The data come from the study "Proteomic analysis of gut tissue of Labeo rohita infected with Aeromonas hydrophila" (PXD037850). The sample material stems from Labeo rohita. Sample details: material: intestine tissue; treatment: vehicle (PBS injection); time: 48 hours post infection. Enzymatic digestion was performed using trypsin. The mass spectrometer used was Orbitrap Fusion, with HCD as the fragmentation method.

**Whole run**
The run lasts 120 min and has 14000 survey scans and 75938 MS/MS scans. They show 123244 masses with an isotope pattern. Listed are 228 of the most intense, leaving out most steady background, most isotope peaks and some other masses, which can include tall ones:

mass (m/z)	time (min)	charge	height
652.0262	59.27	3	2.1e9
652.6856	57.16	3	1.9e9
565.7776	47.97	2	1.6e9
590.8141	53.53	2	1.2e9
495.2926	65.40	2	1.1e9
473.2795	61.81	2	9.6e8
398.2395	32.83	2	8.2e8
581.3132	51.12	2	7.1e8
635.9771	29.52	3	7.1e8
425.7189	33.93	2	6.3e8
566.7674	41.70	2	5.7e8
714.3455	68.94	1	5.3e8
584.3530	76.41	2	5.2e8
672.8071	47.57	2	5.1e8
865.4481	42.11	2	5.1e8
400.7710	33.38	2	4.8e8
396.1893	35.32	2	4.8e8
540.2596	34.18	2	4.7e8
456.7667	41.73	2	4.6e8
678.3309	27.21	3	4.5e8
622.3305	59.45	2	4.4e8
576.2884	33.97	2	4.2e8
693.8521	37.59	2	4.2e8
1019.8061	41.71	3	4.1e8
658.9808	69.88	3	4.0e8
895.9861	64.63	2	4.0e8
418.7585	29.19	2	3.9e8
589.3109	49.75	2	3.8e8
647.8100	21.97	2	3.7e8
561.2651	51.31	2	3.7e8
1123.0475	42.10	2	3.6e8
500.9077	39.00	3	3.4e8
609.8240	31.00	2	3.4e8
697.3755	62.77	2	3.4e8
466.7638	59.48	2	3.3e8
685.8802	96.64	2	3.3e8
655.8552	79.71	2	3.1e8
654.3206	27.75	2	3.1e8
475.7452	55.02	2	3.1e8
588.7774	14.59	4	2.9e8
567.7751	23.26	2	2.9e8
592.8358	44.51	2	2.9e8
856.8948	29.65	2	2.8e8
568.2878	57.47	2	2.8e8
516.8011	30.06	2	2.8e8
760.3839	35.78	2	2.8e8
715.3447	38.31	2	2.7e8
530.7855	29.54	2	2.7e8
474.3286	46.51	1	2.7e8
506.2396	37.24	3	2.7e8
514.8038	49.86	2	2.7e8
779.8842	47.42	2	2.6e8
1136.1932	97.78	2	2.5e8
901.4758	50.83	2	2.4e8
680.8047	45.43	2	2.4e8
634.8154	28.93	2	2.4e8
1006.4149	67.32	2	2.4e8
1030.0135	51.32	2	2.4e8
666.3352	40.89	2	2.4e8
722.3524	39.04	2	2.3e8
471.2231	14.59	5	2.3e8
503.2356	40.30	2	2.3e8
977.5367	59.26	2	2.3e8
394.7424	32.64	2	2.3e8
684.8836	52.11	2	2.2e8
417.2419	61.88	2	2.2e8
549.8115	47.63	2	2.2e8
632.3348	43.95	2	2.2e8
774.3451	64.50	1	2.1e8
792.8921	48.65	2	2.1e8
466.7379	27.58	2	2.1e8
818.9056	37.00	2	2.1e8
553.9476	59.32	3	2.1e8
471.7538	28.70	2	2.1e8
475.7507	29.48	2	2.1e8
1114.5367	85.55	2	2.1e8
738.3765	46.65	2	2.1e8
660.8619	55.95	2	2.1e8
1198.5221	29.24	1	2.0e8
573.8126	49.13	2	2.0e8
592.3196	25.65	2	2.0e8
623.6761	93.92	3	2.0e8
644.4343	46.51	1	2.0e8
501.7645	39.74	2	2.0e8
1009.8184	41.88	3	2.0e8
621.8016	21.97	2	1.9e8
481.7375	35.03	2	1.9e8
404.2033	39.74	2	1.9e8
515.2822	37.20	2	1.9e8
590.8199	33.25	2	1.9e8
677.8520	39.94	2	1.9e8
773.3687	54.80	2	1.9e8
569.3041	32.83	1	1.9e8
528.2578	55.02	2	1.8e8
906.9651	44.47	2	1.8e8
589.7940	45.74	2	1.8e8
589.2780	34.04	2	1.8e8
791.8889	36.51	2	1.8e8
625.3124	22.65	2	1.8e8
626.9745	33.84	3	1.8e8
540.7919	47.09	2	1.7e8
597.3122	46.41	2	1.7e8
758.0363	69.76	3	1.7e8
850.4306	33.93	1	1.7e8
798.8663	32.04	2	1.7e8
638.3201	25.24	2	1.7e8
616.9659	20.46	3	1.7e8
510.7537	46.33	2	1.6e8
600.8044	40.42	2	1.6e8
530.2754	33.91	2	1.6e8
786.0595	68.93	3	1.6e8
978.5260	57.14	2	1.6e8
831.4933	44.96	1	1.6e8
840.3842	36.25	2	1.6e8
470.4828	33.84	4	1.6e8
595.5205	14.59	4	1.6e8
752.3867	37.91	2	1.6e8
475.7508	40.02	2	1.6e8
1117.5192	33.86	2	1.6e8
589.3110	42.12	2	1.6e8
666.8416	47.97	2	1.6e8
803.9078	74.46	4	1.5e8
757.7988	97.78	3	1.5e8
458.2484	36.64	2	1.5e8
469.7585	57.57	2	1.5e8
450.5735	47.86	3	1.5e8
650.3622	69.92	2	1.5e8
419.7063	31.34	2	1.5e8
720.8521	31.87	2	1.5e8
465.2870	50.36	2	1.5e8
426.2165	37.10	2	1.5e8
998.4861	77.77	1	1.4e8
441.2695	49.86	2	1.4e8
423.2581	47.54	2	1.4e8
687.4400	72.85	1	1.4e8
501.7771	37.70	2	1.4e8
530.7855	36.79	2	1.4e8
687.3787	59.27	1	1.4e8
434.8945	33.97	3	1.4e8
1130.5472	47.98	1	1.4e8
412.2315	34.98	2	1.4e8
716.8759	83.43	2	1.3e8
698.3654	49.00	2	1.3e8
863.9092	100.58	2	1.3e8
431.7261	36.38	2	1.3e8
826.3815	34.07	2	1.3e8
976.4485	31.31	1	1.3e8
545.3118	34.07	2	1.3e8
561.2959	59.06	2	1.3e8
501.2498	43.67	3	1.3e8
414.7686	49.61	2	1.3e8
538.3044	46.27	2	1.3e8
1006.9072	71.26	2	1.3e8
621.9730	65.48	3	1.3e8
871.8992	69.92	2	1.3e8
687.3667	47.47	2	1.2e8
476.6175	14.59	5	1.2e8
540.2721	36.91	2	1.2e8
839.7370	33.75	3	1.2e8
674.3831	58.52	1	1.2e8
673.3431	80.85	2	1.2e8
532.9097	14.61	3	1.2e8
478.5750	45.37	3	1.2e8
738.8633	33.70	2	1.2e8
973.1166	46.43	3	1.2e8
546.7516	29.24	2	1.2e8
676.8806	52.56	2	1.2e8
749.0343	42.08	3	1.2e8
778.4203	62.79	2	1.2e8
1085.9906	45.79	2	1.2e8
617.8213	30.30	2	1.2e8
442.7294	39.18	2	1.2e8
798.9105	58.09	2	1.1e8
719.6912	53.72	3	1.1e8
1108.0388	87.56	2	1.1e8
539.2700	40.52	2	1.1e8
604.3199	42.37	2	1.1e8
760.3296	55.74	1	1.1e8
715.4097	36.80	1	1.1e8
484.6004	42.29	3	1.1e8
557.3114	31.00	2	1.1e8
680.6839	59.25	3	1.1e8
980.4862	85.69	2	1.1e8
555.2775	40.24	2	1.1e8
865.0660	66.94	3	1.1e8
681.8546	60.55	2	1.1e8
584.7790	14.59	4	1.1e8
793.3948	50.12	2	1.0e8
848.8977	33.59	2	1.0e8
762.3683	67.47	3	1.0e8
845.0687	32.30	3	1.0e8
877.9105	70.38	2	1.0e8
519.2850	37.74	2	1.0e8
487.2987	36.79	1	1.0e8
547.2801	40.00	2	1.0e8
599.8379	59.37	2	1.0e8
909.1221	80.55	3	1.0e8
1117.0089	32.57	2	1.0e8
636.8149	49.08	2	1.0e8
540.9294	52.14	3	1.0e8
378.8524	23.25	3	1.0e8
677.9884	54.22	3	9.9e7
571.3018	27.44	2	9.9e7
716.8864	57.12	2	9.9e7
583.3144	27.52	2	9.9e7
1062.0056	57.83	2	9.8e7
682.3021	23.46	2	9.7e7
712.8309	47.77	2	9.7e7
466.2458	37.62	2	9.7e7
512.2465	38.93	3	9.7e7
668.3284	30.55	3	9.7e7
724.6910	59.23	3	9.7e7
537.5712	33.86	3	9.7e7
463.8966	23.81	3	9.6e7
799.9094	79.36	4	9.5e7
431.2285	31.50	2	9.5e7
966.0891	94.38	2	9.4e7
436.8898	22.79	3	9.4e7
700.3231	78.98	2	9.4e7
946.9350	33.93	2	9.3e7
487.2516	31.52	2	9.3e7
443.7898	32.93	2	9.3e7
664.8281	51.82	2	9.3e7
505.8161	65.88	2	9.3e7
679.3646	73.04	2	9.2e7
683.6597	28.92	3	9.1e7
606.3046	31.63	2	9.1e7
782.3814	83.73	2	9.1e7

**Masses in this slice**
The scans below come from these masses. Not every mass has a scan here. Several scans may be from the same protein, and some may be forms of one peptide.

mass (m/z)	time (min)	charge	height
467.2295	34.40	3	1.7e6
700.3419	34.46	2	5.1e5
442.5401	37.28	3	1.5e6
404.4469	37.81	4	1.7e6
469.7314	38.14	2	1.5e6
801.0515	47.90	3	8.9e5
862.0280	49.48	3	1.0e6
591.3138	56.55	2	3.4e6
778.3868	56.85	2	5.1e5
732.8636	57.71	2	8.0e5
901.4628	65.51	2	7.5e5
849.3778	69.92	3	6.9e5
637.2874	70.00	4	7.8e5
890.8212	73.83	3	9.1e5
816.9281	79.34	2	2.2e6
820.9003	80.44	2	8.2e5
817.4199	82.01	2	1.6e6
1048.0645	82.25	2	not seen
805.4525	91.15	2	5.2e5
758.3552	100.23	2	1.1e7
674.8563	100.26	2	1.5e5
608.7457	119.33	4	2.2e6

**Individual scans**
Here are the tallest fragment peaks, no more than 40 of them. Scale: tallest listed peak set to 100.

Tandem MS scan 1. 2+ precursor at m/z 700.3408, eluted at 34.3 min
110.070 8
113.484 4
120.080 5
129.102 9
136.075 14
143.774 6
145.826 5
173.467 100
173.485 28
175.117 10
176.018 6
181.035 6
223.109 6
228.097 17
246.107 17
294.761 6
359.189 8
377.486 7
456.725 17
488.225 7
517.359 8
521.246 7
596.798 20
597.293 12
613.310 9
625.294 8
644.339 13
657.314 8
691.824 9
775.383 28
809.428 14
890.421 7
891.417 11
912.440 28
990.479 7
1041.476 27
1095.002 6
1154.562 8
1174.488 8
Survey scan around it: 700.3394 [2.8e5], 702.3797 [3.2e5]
Best match: SSALEHMNQNLR
Match probability: 0.99
Assignments:
| m/z | ion |
|---|---|
| 175.12 | y1 |
| 644.34 | y5 |
| 775.38 | y6 |
| 912.44 | y7 |
| 456.73 | y7^2+ |
| 1041.48 | y8 |
| 521.25 | y8^2+ |
| 1154.56 | y9 |
| 613.31 | y10^2+ |
| 246.11 | b3 |
| 359.19 | b4 |
| 488.23 | b5 |
| 625.29 | b6 |
| 228.10 | b3-H2O |
| 597.29 | a6 |
| 691.82 | precursor-NH3^2+ |
| 110.07 | Imm-H |

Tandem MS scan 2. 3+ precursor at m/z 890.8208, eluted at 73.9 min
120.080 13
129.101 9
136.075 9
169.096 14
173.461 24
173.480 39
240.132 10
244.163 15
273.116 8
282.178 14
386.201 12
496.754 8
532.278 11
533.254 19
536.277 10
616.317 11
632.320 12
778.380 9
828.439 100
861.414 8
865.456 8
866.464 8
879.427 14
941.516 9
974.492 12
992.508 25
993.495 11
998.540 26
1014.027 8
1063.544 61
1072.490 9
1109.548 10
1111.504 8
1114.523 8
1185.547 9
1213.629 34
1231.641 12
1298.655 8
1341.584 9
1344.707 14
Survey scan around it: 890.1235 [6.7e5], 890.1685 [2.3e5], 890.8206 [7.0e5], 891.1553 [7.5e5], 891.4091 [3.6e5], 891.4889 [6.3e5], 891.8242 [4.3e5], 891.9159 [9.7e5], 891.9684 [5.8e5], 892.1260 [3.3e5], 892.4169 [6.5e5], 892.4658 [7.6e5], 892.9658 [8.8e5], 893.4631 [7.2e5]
Best match: AVEHVNQTIAPALISQGIPVVEQEK
Match probability: 0.99
Assignments:
| m/z | ion |
|---|---|
| 533.25 | y4 |
| 632.32 | y5 |
| 828.44 | y7 |
| 941.52 | y8 |
| 998.54 | y9 |
| 1213.63 | y11 |
| 536.28 | b5 |
| 778.38 | b7 |
| 879.43 | b8 |
| 992.51 | b9 |
| 496.75 | b9^2+ |
| 1063.54 | b10 |
| 532.28 | b10^2+ |
| 1231.64 | b12 |
| 616.32 | b12^2+ |
| 1344.71 | b13 |
| 865.46 | b17^2+ |
| 129.10 | y1-H2O |
| 386.20 | y3-H2O |
| 861.41 | b8-H2O |
| 974.49 | b9-H2O |
| 169.10 | int AP |
| 240.13 | int APA |
| 273.12 | int SQG |
| 282.18 | int IAP |

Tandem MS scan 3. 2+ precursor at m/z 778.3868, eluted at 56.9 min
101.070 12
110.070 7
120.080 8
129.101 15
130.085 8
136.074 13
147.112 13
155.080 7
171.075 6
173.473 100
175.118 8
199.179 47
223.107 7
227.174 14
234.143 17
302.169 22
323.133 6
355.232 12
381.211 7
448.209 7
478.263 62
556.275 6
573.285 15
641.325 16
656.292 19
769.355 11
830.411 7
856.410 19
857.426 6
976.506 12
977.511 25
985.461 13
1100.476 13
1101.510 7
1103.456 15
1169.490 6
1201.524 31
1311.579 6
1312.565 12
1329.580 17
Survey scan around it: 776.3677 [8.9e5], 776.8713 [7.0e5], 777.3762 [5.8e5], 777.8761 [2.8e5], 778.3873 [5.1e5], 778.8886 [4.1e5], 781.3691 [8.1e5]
Best match: LIQTDESQYPFSK
Match probability: 0.99
Assignments:
| m/z | ion |
|---|---|
| 147.11 | y1 |
| 234.14 | y2 |
| 381.21 | y3 |
| 478.26 | y4 |
| 641.33 | y5 |
| 856.41 | y7 |
| 985.46 | y8 |
| 1100.48 | y9 |
| 1201.52 | y10 |
| 1329.58 | y11 |
| 227.17 | b2 |
| 355.23 | b3 |
| 129.10 | y1-H2O |
| 130.09 | y1-NH3 |
| 1311.58 | y11-H2O |
| 1312.57 | y11-NH3 |
| 656.29 | y11-H2O^2+ |
| 199.18 | a2 |
| 101.07 | Imm-Q |
| 120.08 | Imm-F |
| 136.07 | Imm-Y |

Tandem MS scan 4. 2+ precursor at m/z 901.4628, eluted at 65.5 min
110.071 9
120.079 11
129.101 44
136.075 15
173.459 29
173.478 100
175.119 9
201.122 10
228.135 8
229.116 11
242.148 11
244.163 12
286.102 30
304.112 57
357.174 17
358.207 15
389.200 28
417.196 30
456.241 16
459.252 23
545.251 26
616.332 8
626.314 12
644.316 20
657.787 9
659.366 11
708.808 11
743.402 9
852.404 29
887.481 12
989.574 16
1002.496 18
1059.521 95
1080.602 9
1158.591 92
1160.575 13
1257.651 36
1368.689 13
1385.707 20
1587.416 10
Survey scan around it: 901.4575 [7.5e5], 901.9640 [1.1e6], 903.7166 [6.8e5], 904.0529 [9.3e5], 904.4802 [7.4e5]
Best match: STDIQVVGDDLTVTNPK
Match probability: 0.99
Assignments:
| m/z | ion |
|---|---|
| 244.16 | y2 |
| 358.21 | y3 |
| 459.25 | y4 |
| 659.37 | y6 |
| 887.48 | y8 |
| 1002.50 | y9 |
| 1059.52 | y10 |
| 1158.59 | y11 |
| 1257.65 | y12 |
| 1385.71 | y13 |
| 304.11 | b3 |
| 417.20 | b4 |
| 545.25 | b5 |
| 644.32 | b6 |
| 743.40 | b7 |
| 129.10 | y1-H2O |
| 1368.69 | y13-NH3 |
| 286.10 | b3-H2O |
| 626.31 | b6-H2O |
| 389.20 | a4 |
| 201.12 | int TV |
| 229.12 | int DI |
| 242.15 | int IQ |
| 357.17 | int DIQ |
| 456.24 | int DIQV |

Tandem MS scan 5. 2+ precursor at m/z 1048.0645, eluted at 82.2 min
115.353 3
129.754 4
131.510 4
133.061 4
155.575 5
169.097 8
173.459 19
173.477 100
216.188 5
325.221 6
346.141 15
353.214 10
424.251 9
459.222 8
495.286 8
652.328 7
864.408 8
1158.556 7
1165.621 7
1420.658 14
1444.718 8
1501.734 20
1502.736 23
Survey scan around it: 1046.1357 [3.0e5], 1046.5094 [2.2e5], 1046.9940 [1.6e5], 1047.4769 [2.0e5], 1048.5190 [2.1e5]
Best match: APAIAAVGPIEQLPDYNSIR
Match probability: 0.90
Assignments:
| m/z | ion |
|---|---|
| 652.33 | y5 |
| 864.41 | y7 |
| 1444.72 | y12 |
| 1501.73 | y13 |
| 169.10 | b2 |
| 353.21 | b4 |
| 424.25 | b5 |
| 495.29 | b6 |
| 325.22 | a4 |
| 1502.74 | y13 M+1 |

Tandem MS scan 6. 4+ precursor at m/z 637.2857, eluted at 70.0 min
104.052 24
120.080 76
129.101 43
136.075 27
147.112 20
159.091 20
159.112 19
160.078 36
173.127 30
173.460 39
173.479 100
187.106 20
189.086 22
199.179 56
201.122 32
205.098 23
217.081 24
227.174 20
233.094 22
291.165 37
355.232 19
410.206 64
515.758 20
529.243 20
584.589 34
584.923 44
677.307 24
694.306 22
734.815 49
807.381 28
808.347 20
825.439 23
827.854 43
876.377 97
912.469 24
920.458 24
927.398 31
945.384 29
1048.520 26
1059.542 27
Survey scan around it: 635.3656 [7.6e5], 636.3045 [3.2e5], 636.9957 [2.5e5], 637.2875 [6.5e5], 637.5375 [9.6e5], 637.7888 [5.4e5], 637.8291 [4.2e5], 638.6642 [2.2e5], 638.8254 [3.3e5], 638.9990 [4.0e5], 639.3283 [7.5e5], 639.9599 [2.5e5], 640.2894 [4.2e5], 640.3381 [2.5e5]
Best match: MTGSGIFTPWDSLAHHDTEGDSGK
Match probability: 0.90
Assignments:
| m/z | ion |
|---|---|
| 147.11 | y1 |
| 291.17 | y3 |
| 945.38 | y9 |
| 677.31 | y13^2+ |
| 734.82 | y14^2+ |
| 827.85 | y15^2+ |
| 876.38 | y16^2+ |
| 584.59 | y16^3+ |
| 233.09 | b2 |
| 129.10 | y1-H2O |
| 187.11 | y2-NH3 |
| 529.24 | b6-H2O |
| 205.10 | a2 |
| 173.13 | int SL-CO |
| 189.09 | int DT-CO |
| 201.12 | int SL |
| 217.08 | int DT |
| 104.05 | Imm-M |
| 120.08 | Imm-F |
| 159.09 | Imm-W |
| 584.92 | y16^3+ M+1 |

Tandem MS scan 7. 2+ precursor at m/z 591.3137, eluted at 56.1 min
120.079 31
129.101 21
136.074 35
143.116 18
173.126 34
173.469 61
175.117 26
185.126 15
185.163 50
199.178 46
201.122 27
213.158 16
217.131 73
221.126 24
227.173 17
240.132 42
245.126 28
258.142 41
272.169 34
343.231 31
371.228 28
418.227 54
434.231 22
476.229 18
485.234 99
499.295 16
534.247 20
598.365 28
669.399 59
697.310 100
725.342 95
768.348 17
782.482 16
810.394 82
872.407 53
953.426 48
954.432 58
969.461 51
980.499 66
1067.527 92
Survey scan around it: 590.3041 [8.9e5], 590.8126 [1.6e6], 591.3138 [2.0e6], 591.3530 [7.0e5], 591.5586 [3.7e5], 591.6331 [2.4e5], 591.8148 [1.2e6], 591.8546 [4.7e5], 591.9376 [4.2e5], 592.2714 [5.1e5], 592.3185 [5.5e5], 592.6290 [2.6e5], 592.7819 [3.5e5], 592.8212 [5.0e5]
Best match: LVPFSGYPSSK
Match probability: 0.90
Assignments:
| m/z | ion |
|---|---|
| 418.23 | y4 |
| 725.34 | y7 |
| 872.41 | y8 |
| 969.46 | y9 |
| 485.23 | y9^2+ |
| 213.16 | b2 |
| 129.10 | y1-H2O |
| 476.23 | y9-H2O^2+ |
| 185.16 | a2 |
| 120.08 | Imm-F |
| 136.07 | Imm-Y |
Likely interfering peptide: ISGLIYEETR (2+, m/z 590.81): y1 175.12, b2 201.12, b3 258.14, b4 371.23, y4 534.25, y5 697.31, y6 810.39, y8 980.50, y9 1067.53

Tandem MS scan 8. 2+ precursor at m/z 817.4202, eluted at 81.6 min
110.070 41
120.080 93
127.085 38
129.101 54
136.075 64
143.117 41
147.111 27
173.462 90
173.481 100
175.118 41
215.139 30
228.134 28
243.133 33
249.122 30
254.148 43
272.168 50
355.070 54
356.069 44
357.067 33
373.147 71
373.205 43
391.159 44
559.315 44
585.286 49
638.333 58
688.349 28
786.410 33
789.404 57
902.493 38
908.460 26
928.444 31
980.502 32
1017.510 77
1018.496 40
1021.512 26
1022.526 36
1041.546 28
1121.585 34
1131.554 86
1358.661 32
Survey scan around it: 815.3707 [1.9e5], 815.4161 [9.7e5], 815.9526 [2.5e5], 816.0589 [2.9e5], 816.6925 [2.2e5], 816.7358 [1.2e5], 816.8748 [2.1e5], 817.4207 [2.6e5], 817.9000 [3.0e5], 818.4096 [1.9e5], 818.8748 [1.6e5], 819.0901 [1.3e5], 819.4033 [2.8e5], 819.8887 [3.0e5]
Best match: ASIASYLETIPDPEK
Match probability: 0.90
Assignments:
| m/z | ion |
|---|---|
| 147.11 | y1 |
| 373.21 | y3 |
| 585.29 | y5 |
| 928.44 | y8 |
| 1041.55 | y9 |
| 1358.66 | b13 |
| 129.10 | y1-H2O |
| 254.15 | b3-H2O |
| 688.35 | b7-H2O |
| 136.08 | Imm-Y |

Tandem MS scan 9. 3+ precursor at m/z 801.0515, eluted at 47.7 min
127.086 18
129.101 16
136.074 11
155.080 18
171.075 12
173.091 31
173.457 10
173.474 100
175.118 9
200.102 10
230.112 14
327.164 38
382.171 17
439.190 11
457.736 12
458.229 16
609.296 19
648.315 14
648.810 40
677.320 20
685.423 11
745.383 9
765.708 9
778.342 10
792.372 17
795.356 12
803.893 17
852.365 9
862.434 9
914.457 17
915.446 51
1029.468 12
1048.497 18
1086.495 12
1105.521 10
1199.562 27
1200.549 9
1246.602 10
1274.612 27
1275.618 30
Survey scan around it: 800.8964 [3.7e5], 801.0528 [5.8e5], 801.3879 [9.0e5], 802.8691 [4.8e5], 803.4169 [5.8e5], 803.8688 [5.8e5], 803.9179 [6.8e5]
Best match: TGMSAGLVTAM(+15.99)LYGRNYEKDHA
Match probability: 0.20
Competing matches: TGM(+15.99)SAGLVTAMLYGRNYEKDHA, 0.15
The site of the modification is ambiguous.
Assignments (first sequence):
| m/z | ion |
|---|---|
| 792.37 | y13^2+ |
| 795.36 | precursor-NH3^3+ |
| 136.07 | Imm-Y |

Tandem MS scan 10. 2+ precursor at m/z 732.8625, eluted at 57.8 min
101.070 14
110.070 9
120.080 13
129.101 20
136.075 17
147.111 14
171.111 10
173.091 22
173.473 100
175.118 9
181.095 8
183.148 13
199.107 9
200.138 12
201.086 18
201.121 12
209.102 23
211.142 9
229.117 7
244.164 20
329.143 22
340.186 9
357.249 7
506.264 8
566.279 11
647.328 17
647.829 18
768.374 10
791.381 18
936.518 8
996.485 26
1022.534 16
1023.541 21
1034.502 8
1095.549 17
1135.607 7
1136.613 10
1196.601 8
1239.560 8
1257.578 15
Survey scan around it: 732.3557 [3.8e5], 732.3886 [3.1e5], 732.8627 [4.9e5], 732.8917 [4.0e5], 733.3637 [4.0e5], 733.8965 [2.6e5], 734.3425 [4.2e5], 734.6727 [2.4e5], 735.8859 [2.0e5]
Best match: GNPTVEVDLYTEK
Match probability: 0.99
Assignments:
| m/z | ion |
|---|---|
| 147.11 | y1 |
| 768.37 | y6 |
| 996.49 | y8 |
| 1095.55 | y9 |
| 1196.60 | y10 |
| 647.33 | y11^2+ |
| 129.10 | y1-H2O |
| 136.08 | Imm-Y |
| 647.83 | y11^2+ M+1 |

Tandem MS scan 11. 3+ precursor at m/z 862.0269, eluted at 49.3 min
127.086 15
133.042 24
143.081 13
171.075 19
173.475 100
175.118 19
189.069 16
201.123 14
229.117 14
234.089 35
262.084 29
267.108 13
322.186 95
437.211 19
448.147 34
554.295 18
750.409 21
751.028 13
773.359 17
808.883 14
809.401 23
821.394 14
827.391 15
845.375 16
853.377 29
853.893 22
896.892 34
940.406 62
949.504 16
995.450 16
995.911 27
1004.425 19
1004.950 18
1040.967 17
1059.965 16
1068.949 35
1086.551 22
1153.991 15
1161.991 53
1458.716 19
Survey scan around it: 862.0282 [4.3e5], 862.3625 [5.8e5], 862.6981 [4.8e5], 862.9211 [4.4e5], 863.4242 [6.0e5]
Best match: C(+57.02)TGEEQSSC(+57.02)GGESEHAQTLVDFR
Match probability: 0.99
Assignments:
| m/z | ion |
|---|---|
| 175.12 | y1 |
| 322.19 | y2 |
| 437.21 | y3 |
| 750.41 | y6 |
| 949.50 | y8 |
| 1086.55 | y9 |
| 773.36 | y14^2+ |
| 853.38 | y15^2+ |
| 896.89 | y16^2+ |
| 940.41 | y17^2+ |
| 1004.43 | y18^2+ |
| 1068.95 | y19^2+ |
| 1161.99 | y21^2+ |
| 262.08 | b2 |
| 448.15 | b4 |
| 995.91 | y18-NH3^2+ |
| 1059.97 | y19-H2O^2+ |
| 133.04 | a1 |
| 234.09 | a2 |
| 267.11 | int EH |

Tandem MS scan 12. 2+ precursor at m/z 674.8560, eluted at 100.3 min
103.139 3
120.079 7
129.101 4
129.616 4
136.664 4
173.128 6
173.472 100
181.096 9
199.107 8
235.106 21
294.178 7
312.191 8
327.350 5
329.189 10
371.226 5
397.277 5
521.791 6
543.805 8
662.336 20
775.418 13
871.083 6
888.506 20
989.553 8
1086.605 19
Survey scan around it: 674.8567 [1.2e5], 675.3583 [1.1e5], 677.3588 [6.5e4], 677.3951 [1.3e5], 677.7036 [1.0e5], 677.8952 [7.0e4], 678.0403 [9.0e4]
Best match: DFPTLLWFGPR
Match probability: 0.99
Assignments:
| m/z | ion |
|---|---|
| 329.19 | y3 |
| 662.34 | y5 |
| 775.42 | y6 |
| 888.51 | y7 |
| 989.55 | y8 |
| 1086.61 | y9 |
| 543.81 | y9^2+ |
| 235.11 | a2 |
| 181.10 | int PT-H2O |
| 199.11 | int PT |
| 294.18 | int PTL-H2O |
| 312.19 | int PTL |
| 120.08 | Imm-F |

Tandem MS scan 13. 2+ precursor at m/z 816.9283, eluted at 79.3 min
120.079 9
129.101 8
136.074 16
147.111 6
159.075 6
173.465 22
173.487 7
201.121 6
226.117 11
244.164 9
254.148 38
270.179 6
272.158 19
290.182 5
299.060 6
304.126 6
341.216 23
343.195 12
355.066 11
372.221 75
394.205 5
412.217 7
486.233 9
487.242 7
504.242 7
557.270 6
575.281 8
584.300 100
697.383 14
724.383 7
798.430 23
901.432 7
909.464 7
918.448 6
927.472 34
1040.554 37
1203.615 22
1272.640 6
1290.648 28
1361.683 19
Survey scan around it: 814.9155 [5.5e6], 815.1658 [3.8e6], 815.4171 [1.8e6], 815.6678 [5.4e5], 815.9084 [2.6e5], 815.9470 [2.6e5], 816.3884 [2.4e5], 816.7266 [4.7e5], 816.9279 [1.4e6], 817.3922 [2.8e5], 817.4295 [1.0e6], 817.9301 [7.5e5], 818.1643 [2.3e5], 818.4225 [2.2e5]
Best match: ASIASYLETIPDPQK
Match probability: 0.99
Assignments:
| m/z | ion |
|---|---|
| 147.11 | y1 |
| 372.22 | y3 |
| 487.24 | y4 |
| 584.30 | y5 |
| 697.38 | y6 |
| 798.43 | y7 |
| 927.47 | y8 |
| 1040.55 | y9 |
| 1203.62 | y10 |
| 1290.65 | y11 |
| 1361.68 | y12 |
| 159.08 | b2 |
| 272.16 | b3 |
| 343.20 | b4 |
| 129.10 | y1-H2O |
| 909.46 | y8-H2O |
| 1272.64 | y11-H2O |
| 254.15 | b3-H2O |
| 412.22 | b5-H2O |
| 575.28 | b6-H2O |
| 918.45 | b9-H2O |
| 244.16 | a3 |
| 201.12 | int SI |
| 226.12 | int PQ |
| 136.07 | Imm-Y |

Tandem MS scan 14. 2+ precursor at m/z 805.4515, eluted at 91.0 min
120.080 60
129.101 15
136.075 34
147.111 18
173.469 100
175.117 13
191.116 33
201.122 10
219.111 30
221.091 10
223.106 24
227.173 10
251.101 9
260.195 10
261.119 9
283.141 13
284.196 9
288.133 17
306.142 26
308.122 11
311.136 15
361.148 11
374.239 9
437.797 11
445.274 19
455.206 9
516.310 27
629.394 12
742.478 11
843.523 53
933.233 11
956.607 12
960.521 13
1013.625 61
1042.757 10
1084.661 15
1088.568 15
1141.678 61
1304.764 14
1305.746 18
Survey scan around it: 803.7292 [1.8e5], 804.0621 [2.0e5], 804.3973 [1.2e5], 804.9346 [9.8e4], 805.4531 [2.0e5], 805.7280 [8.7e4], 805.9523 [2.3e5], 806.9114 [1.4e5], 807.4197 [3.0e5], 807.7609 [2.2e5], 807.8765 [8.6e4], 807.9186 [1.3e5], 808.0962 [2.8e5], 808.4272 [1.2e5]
Best match: AFSYGAGITLLAANLK
Match probability: 0.99
Assignments:
| m/z | ion |
|---|---|
| 147.11 | y1 |
| 260.20 | y2 |
| 374.24 | y3 |
| 445.27 | y4 |
| 516.31 | y5 |
| 629.39 | y6 |
| 742.48 | y7 |
| 843.52 | y8 |
| 956.61 | y9 |
| 1013.63 | y10 |
| 1084.66 | y11 |
| 1141.68 | y12 |
| 1304.76 | y13 |
| 219.11 | b2 |
| 306.14 | b3 |
| 129.10 | y1-H2O |
| 288.13 | b3-H2O |
| 191.12 | a2 |
| 221.09 | int YG |
| 223.11 | int SY-CO |
| 227.17 | int LL |
| 251.10 | int SY |
| 308.12 | int SYG |
| 120.08 | Imm-F |
| 136.08 | Imm-Y |

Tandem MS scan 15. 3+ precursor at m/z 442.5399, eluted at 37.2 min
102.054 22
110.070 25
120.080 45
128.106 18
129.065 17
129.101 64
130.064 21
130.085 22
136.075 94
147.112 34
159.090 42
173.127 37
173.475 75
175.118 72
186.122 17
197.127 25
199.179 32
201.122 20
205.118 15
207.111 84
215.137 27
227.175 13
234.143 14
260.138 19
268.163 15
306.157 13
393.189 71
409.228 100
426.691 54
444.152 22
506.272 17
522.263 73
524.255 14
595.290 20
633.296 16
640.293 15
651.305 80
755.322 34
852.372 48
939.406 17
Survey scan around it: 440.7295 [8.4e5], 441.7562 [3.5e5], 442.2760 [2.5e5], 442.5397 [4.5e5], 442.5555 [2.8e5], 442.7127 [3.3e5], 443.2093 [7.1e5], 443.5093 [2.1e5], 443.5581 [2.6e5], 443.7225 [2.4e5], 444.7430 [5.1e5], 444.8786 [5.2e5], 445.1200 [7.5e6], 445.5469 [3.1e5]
Best match: VTWSPC(+57.02)ADPHR
Match probability: 0.99
Assignments:
| m/z | ion |
|---|---|
| 175.12 | y1 |
| 409.23 | y3 |
| 205.12 | y3^2+ |
| 524.26 | y4 |
| 595.29 | y5 |
| 755.32 | y6 |
| 852.37 | y7 |
| 426.69 | y7^2+ |
| 939.41 | y8 |
| 201.12 | b2 |
| 173.13 | a2 |
| 444.15 | int PC(+57.02)AD |
| 110.07 | Imm-H |
| 159.09 | Imm-W |

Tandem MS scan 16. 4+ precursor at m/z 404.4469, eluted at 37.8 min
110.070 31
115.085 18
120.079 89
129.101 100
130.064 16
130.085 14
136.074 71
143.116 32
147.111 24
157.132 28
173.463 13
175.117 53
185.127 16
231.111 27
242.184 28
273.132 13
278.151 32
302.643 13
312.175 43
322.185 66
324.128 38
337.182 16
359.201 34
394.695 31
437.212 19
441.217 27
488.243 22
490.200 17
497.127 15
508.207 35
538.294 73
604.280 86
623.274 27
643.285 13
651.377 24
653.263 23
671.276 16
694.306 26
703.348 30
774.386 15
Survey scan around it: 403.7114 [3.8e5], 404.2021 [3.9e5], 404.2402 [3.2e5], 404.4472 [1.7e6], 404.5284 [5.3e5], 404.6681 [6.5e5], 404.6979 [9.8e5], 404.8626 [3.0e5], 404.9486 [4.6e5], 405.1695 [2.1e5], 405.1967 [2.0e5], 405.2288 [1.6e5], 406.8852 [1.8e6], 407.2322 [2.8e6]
Best match: ADHPSYVAAVYEHR
Match probability: 0.99
Assignments:
| m/z | ion |
|---|---|
| 175.12 | y1 |
| 312.18 | y2 |
| 441.22 | y3 |
| 604.28 | y4 |
| 302.64 | y4^2+ |
| 703.35 | y5 |
| 774.39 | y6 |
| 324.13 | b3 |
| 508.21 | b5 |
| 671.28 | b6 |
| 490.20 | b5-H2O |
| 653.26 | b6-H2O |
| 643.29 | b12-H2O^2+ |
| 110.07 | Imm-H |
| 136.07 | Imm-Y |

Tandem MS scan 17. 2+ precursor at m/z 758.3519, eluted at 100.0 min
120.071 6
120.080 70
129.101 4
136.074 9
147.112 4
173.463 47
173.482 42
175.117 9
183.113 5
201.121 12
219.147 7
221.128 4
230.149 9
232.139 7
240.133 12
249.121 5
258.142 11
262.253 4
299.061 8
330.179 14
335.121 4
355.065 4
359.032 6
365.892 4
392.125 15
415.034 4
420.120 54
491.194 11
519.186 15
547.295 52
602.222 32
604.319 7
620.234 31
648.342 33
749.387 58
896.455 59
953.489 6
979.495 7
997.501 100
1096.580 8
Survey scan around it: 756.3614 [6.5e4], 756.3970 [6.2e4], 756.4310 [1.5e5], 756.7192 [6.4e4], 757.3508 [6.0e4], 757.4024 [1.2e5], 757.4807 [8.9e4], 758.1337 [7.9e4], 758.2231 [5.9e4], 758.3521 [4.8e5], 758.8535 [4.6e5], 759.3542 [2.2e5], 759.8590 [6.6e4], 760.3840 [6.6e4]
Best match: C(+39.99)EFVTFTTPFAGR
Match probability: 0.70
Assignments:
| m/z | ion |
|---|---|
| 175.12 | y1 |
| 232.14 | y2 |
| 547.30 | y5 |
| 648.34 | y6 |
| 749.39 | y7 |
| 896.46 | y8 |
| 997.50 | y9 |
| 1096.58 | y10 |
| 420.12 | b3 |
| 519.19 | b4 |
| 620.23 | b5 |
| 979.50 | y9-H2O |
| 602.22 | b5-H2O |
| 392.13 | a3 |
| 491.19 | a4 |
| 183.11 | int VT-H2O |
| 201.12 | int VT |
| 221.13 | int TF-CO |
| 249.12 | int TF |
| 120.08 | Imm-F |

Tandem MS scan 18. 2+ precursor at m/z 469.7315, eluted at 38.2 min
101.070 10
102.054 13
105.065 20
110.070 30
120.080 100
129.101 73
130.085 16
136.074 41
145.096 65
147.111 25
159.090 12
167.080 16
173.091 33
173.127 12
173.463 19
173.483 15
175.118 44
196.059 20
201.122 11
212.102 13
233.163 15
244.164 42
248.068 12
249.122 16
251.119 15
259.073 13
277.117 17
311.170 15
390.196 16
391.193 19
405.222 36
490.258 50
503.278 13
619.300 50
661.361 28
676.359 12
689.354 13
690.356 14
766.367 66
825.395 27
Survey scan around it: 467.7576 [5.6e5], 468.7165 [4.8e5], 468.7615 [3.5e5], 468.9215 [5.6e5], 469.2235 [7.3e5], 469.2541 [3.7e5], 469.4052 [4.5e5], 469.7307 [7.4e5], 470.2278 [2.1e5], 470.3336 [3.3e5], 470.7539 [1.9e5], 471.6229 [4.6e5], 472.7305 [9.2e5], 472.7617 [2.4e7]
Best match: TAFEVTDR
Match probability: 0.99
Assignments:
| m/z | ion |
|---|---|
| 175.12 | y1 |
| 391.19 | y3 |
| 490.26 | y4 |
| 619.30 | y5 |
| 766.37 | y6 |
| 173.09 | b2 |
| 145.10 | a2 |
| 102.05 | Imm-E |
| 120.08 | Imm-F |

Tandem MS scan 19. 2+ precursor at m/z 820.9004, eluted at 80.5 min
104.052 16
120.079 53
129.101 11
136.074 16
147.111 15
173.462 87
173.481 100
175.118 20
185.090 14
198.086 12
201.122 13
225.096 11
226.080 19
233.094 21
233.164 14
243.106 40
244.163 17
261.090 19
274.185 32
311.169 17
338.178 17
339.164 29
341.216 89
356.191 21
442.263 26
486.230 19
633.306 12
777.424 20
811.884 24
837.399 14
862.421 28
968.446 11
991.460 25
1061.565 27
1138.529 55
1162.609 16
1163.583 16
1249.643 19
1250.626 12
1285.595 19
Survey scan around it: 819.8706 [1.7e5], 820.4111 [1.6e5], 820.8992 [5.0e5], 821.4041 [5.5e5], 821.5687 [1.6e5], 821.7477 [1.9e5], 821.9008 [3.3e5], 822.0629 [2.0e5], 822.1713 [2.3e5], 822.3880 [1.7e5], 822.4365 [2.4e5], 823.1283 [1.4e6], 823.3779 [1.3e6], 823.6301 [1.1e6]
Best match: QNLFFEASFDTPPK
Match probability: 0.99
Assignments:
| m/z | ion |
|---|---|
| 147.11 | y1 |
| 244.16 | y2 |
| 341.22 | y3 |
| 442.26 | y4 |
| 862.42 | y8 |
| 991.46 | y9 |
| 1138.53 | y10 |
| 1285.60 | y11 |
| 243.11 | b2 |
| 356.19 | b3 |
| 129.10 | y1-H2O |
| 225.10 | b2-H2O |
| 226.08 | b2-NH3 |
| 338.18 | b3-H2O |
| 339.16 | b3-NH3 |
| 486.23 | b4-NH3 |
| 811.88 | precursor-H2O^2+ |
| 120.08 | Imm-F |

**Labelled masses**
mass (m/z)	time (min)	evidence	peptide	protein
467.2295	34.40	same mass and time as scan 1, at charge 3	SSALEHMNQNLR	Biotinidase (A0A498NKC4)
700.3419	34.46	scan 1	SSALEHMNQNLR	Biotinidase (A0A498NKC4)
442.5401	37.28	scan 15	VTWSPC(+57.02)ADPHR	Biotinidase (A0A498NKC4)
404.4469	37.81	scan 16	ADHPSYVAAVYEHR	Biotinidase (A0A498NKC4)
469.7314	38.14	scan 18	TAFEVTDR	Lipase maturation factor (A0ABQ8LSL8)
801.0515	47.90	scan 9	TGMSAGLVTAM(+15.99)LYGRNYEKDHA (only a guess)	Biotinidase (A0A498NKC4), if the peptide is right
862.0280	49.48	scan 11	C(+57.02)TGEEQSSC(+57.02)GGESEHAQTLVDFR	Biotinidase (A0A498NKC4)
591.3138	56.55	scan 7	LVPFSGYPSSK	Biotinidase (A0A498NKC4)
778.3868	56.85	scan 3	LIQTDESQYPFSK	Lipase maturation factor (A0ABQ8LSL8)
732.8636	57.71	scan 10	GNPTVEVDLYTEK	phosphopyruvate hydratase (A0ABQ8MLK1)
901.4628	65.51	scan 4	STDIQVVGDDLTVTNPK	phosphopyruvate hydratase (A0ABQ8MLK1)
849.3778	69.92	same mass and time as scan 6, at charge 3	MTGSGIFTPWDSLAHHDTEGDSGK	Biotinidase (A0A498NKC4)
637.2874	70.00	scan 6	MTGSGIFTPWDSLAHHDTEGDSGK	Biotinidase (A0A498NKC4)
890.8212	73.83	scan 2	AVEHVNQTIAPALISQGIPVVEQEK	phosphopyruvate hydratase (A0ABQ8MLK1)
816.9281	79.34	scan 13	ASIASYLETIPDPQK	Biotinidase (A0A498NKC4)
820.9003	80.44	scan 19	QNLFFEASFDTPPK	Biotinidase (A0A498NKC4)
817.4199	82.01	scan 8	ASIASYLETIPDPEK	Biotinidase (A0A498NKC4)
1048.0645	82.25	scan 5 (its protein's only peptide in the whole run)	APAIAAVGPIEQLPDYNSIR	Mitochondrial-processing peptidase subunit beta (A0A498N2M3) (rests on one peptide)
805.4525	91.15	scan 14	AFSYGAGITLLAANLK	Biotinidase (A0A498NKC4)
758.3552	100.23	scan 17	C(+39.99)EFVTFTTPFAGR (uncertain)	Biotinidase (A0A498NKC4), if the peptide is right
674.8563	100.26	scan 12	DFPTLLWFGPR	Lipase maturation factor (A0ABQ8LSL8)
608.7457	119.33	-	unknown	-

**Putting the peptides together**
- Scans 1, 6, 7, 8, 11, 13, 14, 15, 16 and 19: 10 peptides of Biotinidase (ROHU_004659, A0A498NKC4). These scans cover residues 21-34, 48-59, 91-116, 256-271, 316-326, 445-459, 536-549, 631-654 and 777-799 of its 860 residues. Scans 9 and 17 may belong here too.
- Scans 2, 4 and 10: 3 peptides of phosphopyruvate hydratase (H4Q32_012311, A0ABQ8MLK1). These scans cover residues 16-28, 65-89 and 310-326 of its 433 residues.
- Scans 3, 12 and 18: 3 peptides of Lipase maturation factor (H4Q32_013609, A0ABQ8LSL8). These scans cover residues 92-102, 461-468 and 562-574 of its 760 residues.